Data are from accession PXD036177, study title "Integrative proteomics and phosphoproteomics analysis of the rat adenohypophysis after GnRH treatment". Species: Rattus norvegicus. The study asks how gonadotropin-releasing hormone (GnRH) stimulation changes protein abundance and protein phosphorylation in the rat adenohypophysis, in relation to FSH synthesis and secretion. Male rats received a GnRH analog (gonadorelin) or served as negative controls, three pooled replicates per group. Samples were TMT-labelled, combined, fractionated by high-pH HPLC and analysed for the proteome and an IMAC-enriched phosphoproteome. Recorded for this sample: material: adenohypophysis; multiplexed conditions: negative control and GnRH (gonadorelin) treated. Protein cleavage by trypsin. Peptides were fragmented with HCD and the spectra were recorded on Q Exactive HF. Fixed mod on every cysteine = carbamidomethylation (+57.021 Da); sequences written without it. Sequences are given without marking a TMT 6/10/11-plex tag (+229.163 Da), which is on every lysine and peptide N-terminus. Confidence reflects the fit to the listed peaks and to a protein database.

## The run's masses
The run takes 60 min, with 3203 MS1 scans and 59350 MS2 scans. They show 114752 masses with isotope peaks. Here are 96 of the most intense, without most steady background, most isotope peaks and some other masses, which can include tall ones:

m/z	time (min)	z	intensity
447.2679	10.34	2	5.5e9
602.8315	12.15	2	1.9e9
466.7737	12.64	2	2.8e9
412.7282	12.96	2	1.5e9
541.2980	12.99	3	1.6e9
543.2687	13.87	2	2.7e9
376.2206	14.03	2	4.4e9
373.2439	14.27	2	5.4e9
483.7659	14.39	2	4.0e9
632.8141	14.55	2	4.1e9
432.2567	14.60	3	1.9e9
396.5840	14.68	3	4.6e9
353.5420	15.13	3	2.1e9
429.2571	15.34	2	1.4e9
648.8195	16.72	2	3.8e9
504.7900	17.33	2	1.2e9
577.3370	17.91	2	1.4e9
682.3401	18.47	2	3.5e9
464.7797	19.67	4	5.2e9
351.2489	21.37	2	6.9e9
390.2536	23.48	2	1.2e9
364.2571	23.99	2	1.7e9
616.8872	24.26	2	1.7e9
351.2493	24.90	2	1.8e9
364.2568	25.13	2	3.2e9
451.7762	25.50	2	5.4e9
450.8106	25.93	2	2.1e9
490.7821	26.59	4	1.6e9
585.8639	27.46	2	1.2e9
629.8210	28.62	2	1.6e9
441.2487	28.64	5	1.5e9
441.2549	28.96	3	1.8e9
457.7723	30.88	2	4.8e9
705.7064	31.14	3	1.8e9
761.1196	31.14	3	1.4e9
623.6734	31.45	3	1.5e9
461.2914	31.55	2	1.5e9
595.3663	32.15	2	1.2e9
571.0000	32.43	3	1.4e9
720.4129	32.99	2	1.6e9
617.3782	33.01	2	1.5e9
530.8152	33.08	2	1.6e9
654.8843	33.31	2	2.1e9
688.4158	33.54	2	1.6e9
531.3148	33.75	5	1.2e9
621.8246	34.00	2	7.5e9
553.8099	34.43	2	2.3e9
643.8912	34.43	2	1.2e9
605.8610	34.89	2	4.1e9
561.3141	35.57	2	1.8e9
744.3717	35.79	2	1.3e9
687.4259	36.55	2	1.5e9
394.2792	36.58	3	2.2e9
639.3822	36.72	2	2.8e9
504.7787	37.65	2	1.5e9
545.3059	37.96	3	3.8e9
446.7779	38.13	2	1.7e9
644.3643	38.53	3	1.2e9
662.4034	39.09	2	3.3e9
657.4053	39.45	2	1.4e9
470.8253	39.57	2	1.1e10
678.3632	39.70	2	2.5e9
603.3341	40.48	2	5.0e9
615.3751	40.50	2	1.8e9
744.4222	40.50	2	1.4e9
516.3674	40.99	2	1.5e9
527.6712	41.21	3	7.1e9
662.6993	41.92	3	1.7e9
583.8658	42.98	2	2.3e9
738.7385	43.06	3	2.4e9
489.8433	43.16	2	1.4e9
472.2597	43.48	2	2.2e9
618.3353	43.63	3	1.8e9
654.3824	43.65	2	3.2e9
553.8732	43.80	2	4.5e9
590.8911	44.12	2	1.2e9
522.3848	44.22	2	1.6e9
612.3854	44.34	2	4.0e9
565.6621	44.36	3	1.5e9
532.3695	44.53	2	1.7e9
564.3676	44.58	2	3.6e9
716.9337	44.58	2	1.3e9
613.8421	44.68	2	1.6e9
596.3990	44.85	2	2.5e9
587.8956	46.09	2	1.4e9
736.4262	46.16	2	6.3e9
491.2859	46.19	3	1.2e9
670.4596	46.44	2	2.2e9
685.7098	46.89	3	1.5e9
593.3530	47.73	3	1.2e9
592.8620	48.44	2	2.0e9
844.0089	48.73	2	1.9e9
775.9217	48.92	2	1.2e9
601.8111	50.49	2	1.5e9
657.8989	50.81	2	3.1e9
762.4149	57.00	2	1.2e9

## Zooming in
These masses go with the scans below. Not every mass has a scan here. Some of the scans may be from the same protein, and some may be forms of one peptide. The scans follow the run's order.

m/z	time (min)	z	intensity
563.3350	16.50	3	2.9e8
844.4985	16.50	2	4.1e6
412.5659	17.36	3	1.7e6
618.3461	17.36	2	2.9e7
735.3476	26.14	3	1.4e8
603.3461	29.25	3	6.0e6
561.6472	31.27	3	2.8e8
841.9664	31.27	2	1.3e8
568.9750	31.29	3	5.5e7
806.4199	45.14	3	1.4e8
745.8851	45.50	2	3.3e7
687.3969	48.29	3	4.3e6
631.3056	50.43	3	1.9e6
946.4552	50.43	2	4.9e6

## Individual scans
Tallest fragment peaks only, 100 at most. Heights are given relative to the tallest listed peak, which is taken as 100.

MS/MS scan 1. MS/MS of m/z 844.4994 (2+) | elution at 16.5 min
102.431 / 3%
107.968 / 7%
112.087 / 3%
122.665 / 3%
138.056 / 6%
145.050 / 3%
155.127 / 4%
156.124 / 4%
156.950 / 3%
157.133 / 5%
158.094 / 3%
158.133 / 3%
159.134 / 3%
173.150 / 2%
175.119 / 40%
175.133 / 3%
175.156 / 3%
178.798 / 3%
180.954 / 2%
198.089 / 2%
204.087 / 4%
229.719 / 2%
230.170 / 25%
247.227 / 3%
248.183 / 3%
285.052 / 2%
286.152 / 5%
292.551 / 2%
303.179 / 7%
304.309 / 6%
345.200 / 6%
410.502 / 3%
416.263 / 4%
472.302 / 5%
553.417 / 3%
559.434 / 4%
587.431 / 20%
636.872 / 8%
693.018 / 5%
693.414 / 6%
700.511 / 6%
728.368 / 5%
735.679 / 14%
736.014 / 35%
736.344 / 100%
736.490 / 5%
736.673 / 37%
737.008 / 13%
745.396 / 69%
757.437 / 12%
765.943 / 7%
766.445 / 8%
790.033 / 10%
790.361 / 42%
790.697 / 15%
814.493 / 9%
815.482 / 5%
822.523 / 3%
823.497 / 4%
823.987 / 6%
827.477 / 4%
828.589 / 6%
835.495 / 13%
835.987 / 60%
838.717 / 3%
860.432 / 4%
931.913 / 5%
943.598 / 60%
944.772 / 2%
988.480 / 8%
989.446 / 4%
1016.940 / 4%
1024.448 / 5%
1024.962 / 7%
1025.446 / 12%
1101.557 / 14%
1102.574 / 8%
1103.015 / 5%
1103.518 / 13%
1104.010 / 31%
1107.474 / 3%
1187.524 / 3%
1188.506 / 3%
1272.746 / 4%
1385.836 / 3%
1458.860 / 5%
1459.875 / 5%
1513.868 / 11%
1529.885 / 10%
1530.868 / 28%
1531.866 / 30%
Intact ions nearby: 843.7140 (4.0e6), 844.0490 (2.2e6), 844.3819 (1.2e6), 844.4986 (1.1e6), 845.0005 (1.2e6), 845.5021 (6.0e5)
Fragment assignments: y1 = 175.119, y2 = 303.179, y3 = 416.263, y6 = 745.396, y7 = 860.432, y8 = 988.480, y9 = 1101.557, b1 = 587.431, b2 = 700.511, b4 = 943.598, b7 = 1272.746, b7^2+ = 636.872, b8 = 1385.836, b8^2+ = 693.414, b9 = 1513.868, b9^2+ = 757.437, y1-NH3 = 158.094, y2-NH3 = 286.152, y6-NH3 = 728.368, a1 = 559.434, parent-H2O^2+ = 835.495, parent-NH3^2+ = 835.987, imm R-NH3 = 112.087, intact tag = 230.170
Proposed peptide: KLQDQSNIQR - 99%

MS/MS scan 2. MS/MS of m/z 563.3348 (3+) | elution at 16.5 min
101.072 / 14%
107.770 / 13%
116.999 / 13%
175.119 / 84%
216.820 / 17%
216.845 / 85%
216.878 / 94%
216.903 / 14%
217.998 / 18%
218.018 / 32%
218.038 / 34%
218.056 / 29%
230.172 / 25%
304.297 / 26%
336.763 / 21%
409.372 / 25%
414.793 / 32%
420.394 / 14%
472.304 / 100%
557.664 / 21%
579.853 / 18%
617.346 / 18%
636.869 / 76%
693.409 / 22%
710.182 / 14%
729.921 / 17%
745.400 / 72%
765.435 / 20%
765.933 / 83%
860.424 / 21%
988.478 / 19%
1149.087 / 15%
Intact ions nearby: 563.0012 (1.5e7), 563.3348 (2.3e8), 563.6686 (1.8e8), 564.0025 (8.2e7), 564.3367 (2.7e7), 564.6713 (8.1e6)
The same neutral mass as scan 1, in a different charge state and at about the same time. Shared peaks include scan 1's b7^2+, b8^2+, y1, y6, y7 and y8.
Fragment assignments: y1 = 175.119, y5 = 617.346, y6 = 745.400, y7 = 860.424, y8 = 988.478, b3^2+ = 414.793, b4^2+ = 472.304, b6^2+ = 579.853, b7^2+ = 636.869, b8^2+ = 693.409, parent-NH3^3+ = 557.664, imm Q = 101.072, intact tag = 230.172
Proposed peptide: KLQDQSNIQR - 99%

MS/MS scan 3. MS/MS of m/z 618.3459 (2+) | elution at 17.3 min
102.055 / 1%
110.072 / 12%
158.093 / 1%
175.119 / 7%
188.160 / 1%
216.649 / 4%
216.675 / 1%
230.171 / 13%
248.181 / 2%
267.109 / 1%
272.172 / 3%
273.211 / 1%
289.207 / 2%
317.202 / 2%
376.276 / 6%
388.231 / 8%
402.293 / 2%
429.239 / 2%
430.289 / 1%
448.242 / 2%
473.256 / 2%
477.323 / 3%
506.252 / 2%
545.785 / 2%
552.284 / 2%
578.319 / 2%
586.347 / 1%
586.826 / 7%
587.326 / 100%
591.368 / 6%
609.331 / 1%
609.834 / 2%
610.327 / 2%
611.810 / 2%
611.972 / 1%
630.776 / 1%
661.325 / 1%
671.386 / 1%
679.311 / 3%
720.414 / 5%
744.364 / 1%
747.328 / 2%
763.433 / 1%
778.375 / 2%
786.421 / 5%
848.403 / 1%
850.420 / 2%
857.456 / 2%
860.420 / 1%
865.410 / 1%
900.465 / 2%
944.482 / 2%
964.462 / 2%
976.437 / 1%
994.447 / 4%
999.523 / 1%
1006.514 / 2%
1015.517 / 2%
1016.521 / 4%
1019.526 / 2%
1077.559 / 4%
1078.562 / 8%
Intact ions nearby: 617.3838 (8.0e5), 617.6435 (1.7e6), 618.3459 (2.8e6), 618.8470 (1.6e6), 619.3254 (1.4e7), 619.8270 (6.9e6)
Fragment assignments: y1 = 376.276, y4 = 763.433, b3 = 473.256, b5 = 747.328, b6 = 860.420, parent-NH3^2+ = 609.834, imm E = 102.055, intact tag = 230.171
Proposed peptide: GGENCIK - 90%
Another precursor seems to contribute: SLM(+15.99)SADNVR, 2+, precursor 619.33. Ions: y1 = 175.119, y3 = 388.231, b2 = 430.289, y6 = 661.325, b6 = 850.420, b7 = 964.462

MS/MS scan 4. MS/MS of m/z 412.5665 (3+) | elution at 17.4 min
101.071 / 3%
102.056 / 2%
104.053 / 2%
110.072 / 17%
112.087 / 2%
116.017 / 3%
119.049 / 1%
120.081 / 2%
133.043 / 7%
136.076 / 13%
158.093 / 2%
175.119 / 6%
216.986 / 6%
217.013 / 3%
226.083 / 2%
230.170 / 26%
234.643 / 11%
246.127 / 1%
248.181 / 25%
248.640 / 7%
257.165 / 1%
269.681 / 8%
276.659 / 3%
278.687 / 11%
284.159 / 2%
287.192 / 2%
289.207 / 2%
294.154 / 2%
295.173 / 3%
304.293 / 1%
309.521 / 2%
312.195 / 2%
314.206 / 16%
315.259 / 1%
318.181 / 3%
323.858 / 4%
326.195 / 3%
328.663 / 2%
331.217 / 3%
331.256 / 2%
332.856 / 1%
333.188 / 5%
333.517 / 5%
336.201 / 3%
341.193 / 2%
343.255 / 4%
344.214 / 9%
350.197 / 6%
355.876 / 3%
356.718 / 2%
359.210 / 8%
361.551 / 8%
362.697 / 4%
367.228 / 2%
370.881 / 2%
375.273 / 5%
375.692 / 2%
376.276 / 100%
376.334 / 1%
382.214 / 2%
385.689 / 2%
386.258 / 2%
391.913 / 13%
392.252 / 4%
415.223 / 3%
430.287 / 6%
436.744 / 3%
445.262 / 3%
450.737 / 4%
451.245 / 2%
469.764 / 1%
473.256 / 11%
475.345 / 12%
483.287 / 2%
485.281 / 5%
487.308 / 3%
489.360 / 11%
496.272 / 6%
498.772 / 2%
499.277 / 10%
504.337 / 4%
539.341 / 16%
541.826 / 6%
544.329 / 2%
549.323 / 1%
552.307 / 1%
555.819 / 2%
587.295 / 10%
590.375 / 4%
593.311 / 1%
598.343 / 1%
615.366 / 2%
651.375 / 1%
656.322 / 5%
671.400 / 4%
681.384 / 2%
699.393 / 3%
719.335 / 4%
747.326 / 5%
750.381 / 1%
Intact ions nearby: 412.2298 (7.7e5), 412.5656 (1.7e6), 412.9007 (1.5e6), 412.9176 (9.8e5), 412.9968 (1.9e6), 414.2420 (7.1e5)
The same neutral mass as scan 3, in a different charge state and at about the same time. Shared peaks include that scan's b3, b5 and y1.
Fragment assignments: y1 = 376.276, y2 = 489.360, b1 = 287.192, b2 = 344.214, b3 = 473.256, b4 = 587.295, b5 = 747.326, a3 = 445.262, a5 = 719.335, imm E = 102.056, imm C(cam) = 133.043, intact tag = 230.170
Proposed peptide: GGENCIK - 99%

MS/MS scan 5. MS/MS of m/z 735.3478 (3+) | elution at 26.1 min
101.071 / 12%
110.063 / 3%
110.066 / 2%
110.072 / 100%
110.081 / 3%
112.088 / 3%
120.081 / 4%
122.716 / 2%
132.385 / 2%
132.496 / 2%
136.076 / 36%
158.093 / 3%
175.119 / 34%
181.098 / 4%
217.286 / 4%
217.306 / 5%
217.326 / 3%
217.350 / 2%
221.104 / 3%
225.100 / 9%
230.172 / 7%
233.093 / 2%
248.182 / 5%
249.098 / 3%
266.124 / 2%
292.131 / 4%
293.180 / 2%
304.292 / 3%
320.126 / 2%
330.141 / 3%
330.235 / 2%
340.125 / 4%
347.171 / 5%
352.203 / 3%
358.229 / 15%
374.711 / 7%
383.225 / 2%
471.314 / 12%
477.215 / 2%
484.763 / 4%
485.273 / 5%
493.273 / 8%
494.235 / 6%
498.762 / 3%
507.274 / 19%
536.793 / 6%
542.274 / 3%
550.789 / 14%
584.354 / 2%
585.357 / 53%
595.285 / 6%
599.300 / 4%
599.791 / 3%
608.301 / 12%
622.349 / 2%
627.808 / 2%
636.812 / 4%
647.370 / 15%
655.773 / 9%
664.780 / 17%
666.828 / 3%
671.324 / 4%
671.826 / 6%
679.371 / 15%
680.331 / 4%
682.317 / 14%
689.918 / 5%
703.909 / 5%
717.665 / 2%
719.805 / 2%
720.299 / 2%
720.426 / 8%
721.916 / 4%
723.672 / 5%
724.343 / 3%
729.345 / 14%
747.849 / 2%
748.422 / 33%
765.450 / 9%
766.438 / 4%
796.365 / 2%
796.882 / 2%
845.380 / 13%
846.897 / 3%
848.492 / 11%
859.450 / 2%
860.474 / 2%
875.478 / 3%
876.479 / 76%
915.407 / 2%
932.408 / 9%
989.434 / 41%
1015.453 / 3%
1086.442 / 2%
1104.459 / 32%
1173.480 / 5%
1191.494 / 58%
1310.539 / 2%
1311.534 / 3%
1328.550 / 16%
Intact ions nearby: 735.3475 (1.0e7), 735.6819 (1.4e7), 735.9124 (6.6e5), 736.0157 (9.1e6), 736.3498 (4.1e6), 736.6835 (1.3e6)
Fragment assignments: y1 = 175.119, y3 = 347.171, y4 = 494.235, y5 = 595.285, y6 = 682.317, y7 = 845.380, y8 = 932.408, y9 = 989.434, y10 = 1104.459, y11 = 1191.494, y12 = 1328.550, y12^2+ = 664.780, b1 = 358.229, b2 = 471.314, b3 = 585.357, b4 = 748.422, b5 = 876.479, b6^2+ = 507.274, b7^2+ = 550.789, b8^2+ = 608.301, b9^2+ = 636.812, b10^2+ = 680.331, b16^2+ = 1015.453, y1-NH3 = 158.093, y3-NH3 = 330.141, y4-NH3 = 477.215, y10-H2O = 1086.442, y11-H2O = 1173.480, y12-H2O = 1310.539, y12-NH3 = 1311.534, y12-H2O^2+ = 655.773, y13-H2O^2+ = 719.805, y13-NH3^2+ = 720.299, b5-NH3 = 859.450, b6-NH3^2+ = 498.762, b7-NH3^2+ = 542.274, b8-H2O^2+ = 599.300, b8-NH3^2+ = 599.791, b9-H2O^2+ = 627.808, b10-H2O^2+ = 671.324, b12-H2O^2+ = 796.365, b13-H2O^2+ = 846.897, a1 = 330.235, a4 = 720.426, parent-H2O^3+ = 729.345, int. HS = 225.100, int. QH = 266.124, int. YQ = 292.131, int. FGD = 320.126, int. HSD = 340.125, imm Q = 101.071, imm H = 110.072, imm R-NH3 = 112.088, imm F = 120.081, imm Y = 136.076, intact tag = 230.172, b10-H2O^2+ 13C = 671.826
Proposed peptide: QLNYQHSDGSYSTFGDR - 99%

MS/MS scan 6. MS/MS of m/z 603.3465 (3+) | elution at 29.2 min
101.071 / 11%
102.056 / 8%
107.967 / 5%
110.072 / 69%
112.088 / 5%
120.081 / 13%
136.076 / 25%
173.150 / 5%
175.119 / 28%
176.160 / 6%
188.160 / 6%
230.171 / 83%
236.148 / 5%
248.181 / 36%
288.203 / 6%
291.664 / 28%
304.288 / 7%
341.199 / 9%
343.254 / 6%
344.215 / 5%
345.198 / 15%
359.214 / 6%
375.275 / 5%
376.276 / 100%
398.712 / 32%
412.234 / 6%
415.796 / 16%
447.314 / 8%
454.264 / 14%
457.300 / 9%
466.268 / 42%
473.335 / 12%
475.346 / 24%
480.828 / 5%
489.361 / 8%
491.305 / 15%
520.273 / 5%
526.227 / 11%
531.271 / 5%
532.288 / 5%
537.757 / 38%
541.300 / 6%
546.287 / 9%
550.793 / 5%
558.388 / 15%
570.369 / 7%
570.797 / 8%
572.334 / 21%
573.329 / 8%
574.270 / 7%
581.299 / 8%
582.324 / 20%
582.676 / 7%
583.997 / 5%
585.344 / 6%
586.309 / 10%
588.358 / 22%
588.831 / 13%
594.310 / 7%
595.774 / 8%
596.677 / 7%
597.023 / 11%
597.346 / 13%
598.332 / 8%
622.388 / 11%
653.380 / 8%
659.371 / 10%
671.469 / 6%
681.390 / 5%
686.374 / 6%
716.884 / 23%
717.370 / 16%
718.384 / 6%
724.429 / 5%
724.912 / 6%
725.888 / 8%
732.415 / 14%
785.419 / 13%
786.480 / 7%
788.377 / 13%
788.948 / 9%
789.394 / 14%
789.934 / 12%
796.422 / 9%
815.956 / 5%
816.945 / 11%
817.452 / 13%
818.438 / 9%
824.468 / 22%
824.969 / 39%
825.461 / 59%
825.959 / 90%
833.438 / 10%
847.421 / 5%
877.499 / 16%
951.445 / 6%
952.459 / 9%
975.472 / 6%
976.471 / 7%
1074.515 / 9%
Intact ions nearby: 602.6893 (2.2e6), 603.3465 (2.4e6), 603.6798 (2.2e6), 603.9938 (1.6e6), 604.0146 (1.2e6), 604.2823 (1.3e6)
Fragment assignments: y1 = 376.276, y2 = 491.305, y5 = 877.499, y8^2+ = 732.415, b1 = 345.198, b4^2+ = 466.268, b5^2+ = 546.287, b7^2+ = 659.371, b8^2+ = 716.884, b5-NH3 = 1074.515, b6-NH3^2+ = 594.310, parent-H2O^3+ = 597.346, intact tag = 230.171
Proposed peptide: DNKDCLIDK - 45%

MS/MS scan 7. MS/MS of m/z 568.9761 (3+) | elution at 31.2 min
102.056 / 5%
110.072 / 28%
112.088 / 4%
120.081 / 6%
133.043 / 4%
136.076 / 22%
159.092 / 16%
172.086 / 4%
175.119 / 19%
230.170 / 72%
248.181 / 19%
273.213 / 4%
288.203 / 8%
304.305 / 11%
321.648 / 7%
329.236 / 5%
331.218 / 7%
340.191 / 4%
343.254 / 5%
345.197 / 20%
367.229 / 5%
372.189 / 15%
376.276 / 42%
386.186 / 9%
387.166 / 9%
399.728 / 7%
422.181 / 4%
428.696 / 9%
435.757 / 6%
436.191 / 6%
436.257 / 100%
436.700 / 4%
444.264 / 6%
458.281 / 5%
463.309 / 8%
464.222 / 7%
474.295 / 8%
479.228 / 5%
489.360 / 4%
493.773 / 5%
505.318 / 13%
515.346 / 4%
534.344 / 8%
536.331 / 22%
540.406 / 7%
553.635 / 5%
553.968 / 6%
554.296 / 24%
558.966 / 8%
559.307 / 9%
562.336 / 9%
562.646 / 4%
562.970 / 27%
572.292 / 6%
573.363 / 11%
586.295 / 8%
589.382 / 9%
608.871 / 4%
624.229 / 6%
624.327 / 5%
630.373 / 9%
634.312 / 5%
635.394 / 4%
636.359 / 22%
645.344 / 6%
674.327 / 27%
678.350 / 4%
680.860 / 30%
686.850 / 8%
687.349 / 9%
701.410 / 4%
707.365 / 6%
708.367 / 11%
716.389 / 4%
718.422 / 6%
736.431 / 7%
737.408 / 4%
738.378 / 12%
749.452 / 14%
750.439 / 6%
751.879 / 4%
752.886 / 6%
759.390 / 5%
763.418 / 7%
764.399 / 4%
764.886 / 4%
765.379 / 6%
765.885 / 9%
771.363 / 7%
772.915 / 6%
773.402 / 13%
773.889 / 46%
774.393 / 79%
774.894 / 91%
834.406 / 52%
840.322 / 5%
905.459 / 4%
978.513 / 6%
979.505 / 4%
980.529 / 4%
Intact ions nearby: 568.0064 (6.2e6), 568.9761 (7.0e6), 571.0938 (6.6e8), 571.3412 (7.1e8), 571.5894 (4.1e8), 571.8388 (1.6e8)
Fragment assignments: none
Proposed peptide: unknown

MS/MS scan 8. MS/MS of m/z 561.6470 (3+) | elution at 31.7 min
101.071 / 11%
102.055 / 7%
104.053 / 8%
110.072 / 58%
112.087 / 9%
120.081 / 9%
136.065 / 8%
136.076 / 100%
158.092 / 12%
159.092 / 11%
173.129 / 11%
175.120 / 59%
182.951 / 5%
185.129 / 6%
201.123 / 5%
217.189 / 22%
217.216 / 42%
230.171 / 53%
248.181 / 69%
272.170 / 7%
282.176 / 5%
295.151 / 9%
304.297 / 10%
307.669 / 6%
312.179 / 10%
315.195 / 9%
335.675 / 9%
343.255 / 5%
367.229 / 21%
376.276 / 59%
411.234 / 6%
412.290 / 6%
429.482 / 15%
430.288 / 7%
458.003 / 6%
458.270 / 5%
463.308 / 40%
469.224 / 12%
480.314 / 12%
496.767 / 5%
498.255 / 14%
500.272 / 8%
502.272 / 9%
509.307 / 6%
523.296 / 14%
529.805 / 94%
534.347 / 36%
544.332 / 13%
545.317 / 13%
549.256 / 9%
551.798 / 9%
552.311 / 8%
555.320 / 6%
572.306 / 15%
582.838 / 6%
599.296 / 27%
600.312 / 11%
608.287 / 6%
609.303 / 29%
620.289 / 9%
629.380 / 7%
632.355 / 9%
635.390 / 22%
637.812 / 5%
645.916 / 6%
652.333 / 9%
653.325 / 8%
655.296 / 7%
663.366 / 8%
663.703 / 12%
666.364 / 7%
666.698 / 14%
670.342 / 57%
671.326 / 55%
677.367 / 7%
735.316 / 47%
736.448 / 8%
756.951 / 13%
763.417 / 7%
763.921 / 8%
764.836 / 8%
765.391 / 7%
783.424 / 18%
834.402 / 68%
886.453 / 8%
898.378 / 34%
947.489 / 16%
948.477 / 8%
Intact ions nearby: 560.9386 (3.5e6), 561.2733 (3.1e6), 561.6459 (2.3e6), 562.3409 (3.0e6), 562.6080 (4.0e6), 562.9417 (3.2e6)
Fragment assignments: y1 = 376.276, y2 = 463.308, y3 = 534.347, y4 = 635.390, y5 = 736.448, b3 = 545.317, b4 = 632.355, b6 = 834.402, b7 = 947.489, a2 = 430.288, intact tag = 230.171
Proposed peptide: DLSSSDLTTASK - 99%
Another precursor seems to contribute: M(+15.99)GDADYLATWHR, 3+, precursor 560.94. Ions: y1 = 175.120, y2 = 312.179, y3 = 498.255, b3 = 549.256, b4 = 620.289, y5 = 670.342, b5 = 735.316, y6 = 783.424, b6 = 898.378

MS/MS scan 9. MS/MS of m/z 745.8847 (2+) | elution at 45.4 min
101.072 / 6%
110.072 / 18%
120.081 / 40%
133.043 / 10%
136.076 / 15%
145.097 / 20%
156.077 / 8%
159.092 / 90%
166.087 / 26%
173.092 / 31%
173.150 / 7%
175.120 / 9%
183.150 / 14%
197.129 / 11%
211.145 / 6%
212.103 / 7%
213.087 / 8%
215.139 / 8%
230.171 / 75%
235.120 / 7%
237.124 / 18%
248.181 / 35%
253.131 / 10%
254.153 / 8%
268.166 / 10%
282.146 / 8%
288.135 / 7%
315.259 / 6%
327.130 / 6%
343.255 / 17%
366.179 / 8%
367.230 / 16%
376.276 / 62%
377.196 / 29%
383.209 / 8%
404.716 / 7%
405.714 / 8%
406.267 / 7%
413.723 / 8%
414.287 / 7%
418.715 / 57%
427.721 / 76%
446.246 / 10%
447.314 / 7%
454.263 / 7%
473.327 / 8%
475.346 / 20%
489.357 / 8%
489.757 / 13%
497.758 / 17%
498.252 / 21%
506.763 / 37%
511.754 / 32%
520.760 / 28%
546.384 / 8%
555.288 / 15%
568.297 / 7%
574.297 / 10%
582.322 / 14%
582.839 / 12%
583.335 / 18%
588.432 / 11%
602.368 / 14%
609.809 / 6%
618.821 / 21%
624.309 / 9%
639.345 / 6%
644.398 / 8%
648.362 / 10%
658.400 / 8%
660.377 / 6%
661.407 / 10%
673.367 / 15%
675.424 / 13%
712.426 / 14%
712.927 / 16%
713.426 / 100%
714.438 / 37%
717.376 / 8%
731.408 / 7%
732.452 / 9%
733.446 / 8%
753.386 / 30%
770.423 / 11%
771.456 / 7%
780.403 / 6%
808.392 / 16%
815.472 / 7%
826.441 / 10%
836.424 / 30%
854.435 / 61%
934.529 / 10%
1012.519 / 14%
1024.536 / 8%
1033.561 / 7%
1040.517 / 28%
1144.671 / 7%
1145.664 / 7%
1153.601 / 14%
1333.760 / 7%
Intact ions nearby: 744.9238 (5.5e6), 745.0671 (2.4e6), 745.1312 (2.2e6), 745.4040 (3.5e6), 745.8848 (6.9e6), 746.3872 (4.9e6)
Fragment assignments: y1 = 166.087, y2 = 237.124, b1 = 367.230, b2 = 454.263, b3 = 582.322, b4 = 639.345, b5 = 753.386, b5^2+ = 377.196, b6 = 854.435, b6^2+ = 427.721, b7 = 1040.517, b7^2+ = 520.760, b8 = 1153.601, b6-H2O = 836.424, b6-H2O^2+ = 418.715, b7-H2O^2+ = 511.754, b8-H2O^2+ = 568.297, b9-H2O^2+ = 618.821, a6 = 826.441, a7 = 1012.519, imm Q = 101.072, imm H = 110.072, imm F = 120.081, imm W = 159.092, intact tag = 230.171
Proposed peptide: HSQGNTWLTAF - 99%

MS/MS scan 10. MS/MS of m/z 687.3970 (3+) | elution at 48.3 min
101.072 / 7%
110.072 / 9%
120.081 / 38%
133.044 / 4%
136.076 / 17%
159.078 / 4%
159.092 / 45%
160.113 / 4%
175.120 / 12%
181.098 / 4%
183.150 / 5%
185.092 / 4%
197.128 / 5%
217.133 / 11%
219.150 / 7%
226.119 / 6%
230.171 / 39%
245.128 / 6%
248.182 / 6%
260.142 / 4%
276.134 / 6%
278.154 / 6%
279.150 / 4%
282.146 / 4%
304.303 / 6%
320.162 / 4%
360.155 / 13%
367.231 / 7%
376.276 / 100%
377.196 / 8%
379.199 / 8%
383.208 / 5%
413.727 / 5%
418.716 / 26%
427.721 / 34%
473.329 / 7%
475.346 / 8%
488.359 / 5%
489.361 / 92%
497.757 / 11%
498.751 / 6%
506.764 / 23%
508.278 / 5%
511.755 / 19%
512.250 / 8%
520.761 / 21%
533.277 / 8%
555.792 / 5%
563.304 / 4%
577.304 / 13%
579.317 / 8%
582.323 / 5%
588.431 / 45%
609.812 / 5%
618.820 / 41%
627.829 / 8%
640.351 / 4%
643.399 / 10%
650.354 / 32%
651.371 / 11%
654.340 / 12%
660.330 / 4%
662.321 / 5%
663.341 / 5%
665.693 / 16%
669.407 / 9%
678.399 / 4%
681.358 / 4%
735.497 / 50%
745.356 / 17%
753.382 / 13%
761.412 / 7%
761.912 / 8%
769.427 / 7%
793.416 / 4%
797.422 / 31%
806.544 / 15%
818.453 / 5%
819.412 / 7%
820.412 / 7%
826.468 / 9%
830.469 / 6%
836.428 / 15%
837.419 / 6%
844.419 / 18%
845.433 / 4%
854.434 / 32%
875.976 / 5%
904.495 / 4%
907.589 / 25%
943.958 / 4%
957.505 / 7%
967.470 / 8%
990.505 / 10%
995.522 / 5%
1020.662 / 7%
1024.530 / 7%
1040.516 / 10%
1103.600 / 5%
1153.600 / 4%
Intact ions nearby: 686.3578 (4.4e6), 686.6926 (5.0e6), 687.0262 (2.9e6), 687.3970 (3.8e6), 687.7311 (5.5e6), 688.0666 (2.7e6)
Compared with scan 9, the neutral mass is about 569.41 Da heavier. The peaks in common include that scan's b3, b5, b5^2+, b6, b6^2+, b7, b7^2+ and b8. Shifted by that mass: that scan's y1 to 735.497 (y4 here), y2 to 806.544 (y5 here).
Fragment assignments: y1 = 376.276, y2 = 489.361, y3 = 588.431, y4 = 735.497, y5 = 806.544, y6 = 907.589, y7 = 1020.662, b1 = 367.231, b3 = 582.323, b5 = 753.382, b5^2+ = 377.196, b6 = 854.434, b6^2+ = 427.721, b7 = 1040.516, b7^2+ = 520.761, b8 = 1153.600, b8^2+ = 577.304, b9^2+ = 627.829, b10^2+ = 663.341, b6-H2O = 836.428, b6-H2O^2+ = 418.716, b7-H2O^2+ = 511.755, b7-NH3^2+ = 512.250, b9-H2O^2+ = 618.820, b10-H2O^2+ = 654.340, int. TAF = 320.162, imm Q = 101.072, imm H = 110.072, imm F = 120.081, imm W = 159.092, intact tag = 230.171
Proposed peptide: HSQGNTWLTAFVLK - 99%

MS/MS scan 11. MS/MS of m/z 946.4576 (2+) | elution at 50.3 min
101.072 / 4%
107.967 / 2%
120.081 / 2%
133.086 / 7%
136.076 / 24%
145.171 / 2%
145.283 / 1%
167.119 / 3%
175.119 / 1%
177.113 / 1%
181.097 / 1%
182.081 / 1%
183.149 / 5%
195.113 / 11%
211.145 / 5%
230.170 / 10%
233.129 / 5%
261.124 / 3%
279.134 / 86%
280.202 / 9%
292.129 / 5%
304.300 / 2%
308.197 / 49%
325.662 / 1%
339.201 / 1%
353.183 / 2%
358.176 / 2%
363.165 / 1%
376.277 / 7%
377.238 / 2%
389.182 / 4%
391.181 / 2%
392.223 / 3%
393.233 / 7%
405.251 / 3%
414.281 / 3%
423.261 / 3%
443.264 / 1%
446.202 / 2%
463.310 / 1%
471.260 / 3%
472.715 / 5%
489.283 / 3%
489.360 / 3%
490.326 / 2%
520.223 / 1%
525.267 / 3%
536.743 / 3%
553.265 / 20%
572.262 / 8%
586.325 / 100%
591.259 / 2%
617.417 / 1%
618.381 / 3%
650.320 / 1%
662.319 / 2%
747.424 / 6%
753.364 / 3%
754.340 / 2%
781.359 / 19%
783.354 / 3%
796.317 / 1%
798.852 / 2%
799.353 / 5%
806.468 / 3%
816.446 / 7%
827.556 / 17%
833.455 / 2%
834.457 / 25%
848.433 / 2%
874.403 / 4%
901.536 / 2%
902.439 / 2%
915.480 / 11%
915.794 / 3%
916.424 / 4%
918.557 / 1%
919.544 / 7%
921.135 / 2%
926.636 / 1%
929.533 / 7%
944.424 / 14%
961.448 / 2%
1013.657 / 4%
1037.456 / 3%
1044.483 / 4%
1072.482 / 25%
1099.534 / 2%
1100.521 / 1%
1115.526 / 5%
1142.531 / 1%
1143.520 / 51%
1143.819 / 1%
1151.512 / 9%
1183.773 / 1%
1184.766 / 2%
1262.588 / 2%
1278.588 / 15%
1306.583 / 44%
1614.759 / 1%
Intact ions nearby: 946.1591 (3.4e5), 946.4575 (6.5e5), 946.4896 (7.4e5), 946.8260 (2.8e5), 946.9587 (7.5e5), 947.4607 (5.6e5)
Fragment assignments: y1 = 182.081, y2 = 279.134, y3 = 392.223, y5 = 586.325, b1 = 393.233, b2 = 553.265, b3 = 650.320, b4 = 781.359, b5 = 944.424, b6 = 1072.482, b7 = 1143.520, b8 = 1306.583, y2-H2O = 261.124, y4-H2O = 471.260, a2 = 525.267, a4 = 753.364, a5 = 916.424, a6 = 1044.483, a7 = 1115.526, a8 = 1278.588, int. PP-CO = 167.119, int. PL-CO = 183.149, int. PP = 195.113, int. PL = 211.145, int. YQ = 292.129, int. PPL = 308.197, int. YPP = 358.176, int. YQA = 363.165, int. PPLP = 405.251, int. PMYQ = 520.223, int. PMYQA = 591.259, imm Q = 101.072, imm Y = 136.076, intact tag = 230.170
Proposed peptide: YCPMYQAYPPLPY - 99%

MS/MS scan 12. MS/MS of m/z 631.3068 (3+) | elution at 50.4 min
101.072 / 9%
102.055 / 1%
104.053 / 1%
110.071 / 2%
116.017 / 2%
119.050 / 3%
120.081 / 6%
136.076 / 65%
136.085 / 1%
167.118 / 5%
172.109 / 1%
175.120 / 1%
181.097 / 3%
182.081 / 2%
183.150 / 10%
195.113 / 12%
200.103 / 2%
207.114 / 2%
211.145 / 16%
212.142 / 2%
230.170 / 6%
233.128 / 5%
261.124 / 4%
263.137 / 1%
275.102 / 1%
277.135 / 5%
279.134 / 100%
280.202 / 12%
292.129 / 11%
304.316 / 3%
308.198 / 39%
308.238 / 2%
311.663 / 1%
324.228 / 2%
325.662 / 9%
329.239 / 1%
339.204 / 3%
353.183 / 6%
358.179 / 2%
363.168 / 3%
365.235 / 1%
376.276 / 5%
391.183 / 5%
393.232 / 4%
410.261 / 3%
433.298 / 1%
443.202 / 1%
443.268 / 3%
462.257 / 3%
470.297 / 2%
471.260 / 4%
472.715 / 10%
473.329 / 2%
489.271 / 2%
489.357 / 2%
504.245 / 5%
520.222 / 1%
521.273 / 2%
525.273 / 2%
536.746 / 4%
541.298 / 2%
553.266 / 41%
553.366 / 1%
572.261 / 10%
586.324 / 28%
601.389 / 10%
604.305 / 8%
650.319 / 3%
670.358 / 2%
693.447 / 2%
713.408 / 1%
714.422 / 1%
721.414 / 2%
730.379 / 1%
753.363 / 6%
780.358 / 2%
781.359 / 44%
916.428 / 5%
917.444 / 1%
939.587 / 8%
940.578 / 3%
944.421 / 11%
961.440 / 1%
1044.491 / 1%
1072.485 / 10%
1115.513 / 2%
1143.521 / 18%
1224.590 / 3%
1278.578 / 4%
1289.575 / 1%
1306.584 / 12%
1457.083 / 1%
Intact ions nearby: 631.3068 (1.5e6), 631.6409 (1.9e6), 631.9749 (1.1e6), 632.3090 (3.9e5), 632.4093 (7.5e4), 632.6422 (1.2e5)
Same neutral mass as scan 11, in a different charge state and at about the same time. Recurring here: that scan's b4, b5, b6, b7, b8, y1, y2 and y5.
Fragment assignments: y1 = 182.081, y2 = 279.134, y4 = 489.271, y5 = 586.324, b1 = 393.232, b2 = 553.266, b3 = 650.319, b4 = 781.359, b5 = 944.421, b6 = 1072.485, b7 = 1143.521, b8 = 1306.584, y2-H2O = 261.124, y4-H2O = 471.260, a1 = 365.235, a2 = 525.273, a4 = 753.363, a5 = 916.428, a6 = 1044.491, int. PP-CO = 167.118, int. QA-CO = 172.109, int. PL-CO = 183.150, int. PP = 195.113, int. QA = 200.103, int. PL = 211.145, int. YQ = 292.129, int. PPL = 308.198, int. YPP = 358.179, int. YQA = 363.168, int. PMYQ = 520.222, imm Q = 101.072, imm M = 104.053, imm Y = 136.076, intact tag = 230.170
Proposed peptide: YCPMYQAYPPLPY - 99%

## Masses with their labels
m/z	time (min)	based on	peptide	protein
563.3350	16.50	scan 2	KLQDQSNIQR	A1m
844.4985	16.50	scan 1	KLQDQSNIQR	A1m
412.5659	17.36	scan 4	GGENCIK	A1m
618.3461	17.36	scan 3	GGENCIK	A1m
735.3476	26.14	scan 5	QLNYQHSDGSYSTFGDR	A1m
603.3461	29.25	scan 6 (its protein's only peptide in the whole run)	DNKDCLIDK (only a guess)	Rxra (or a close relative), if the peptide is right (rests on one peptide)
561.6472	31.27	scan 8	DLSSSDLTTASK	A1m
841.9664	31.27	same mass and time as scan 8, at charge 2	DLSSSDLTTASK	A1m
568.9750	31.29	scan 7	unknown	-
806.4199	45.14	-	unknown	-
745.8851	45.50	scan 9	HSQGNTWLTAF	A1m
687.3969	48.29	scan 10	HSQGNTWLTAFVLK	A1m
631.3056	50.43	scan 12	YCPMYQAYPPLPY	A1m
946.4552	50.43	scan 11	YCPMYQAYPPLPY	A1m

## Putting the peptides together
- Scans 1, 2, 3, 4, 5, 8, 9, 10, 11 and 12: 7 peptides of Alpha-1-macroglobulin (A1m, Q63041). These scans cover residues 638-644, 688-700, 1029-1045, 1049-1062, 1245-1256 and 1422-1431 of its 1500 residues.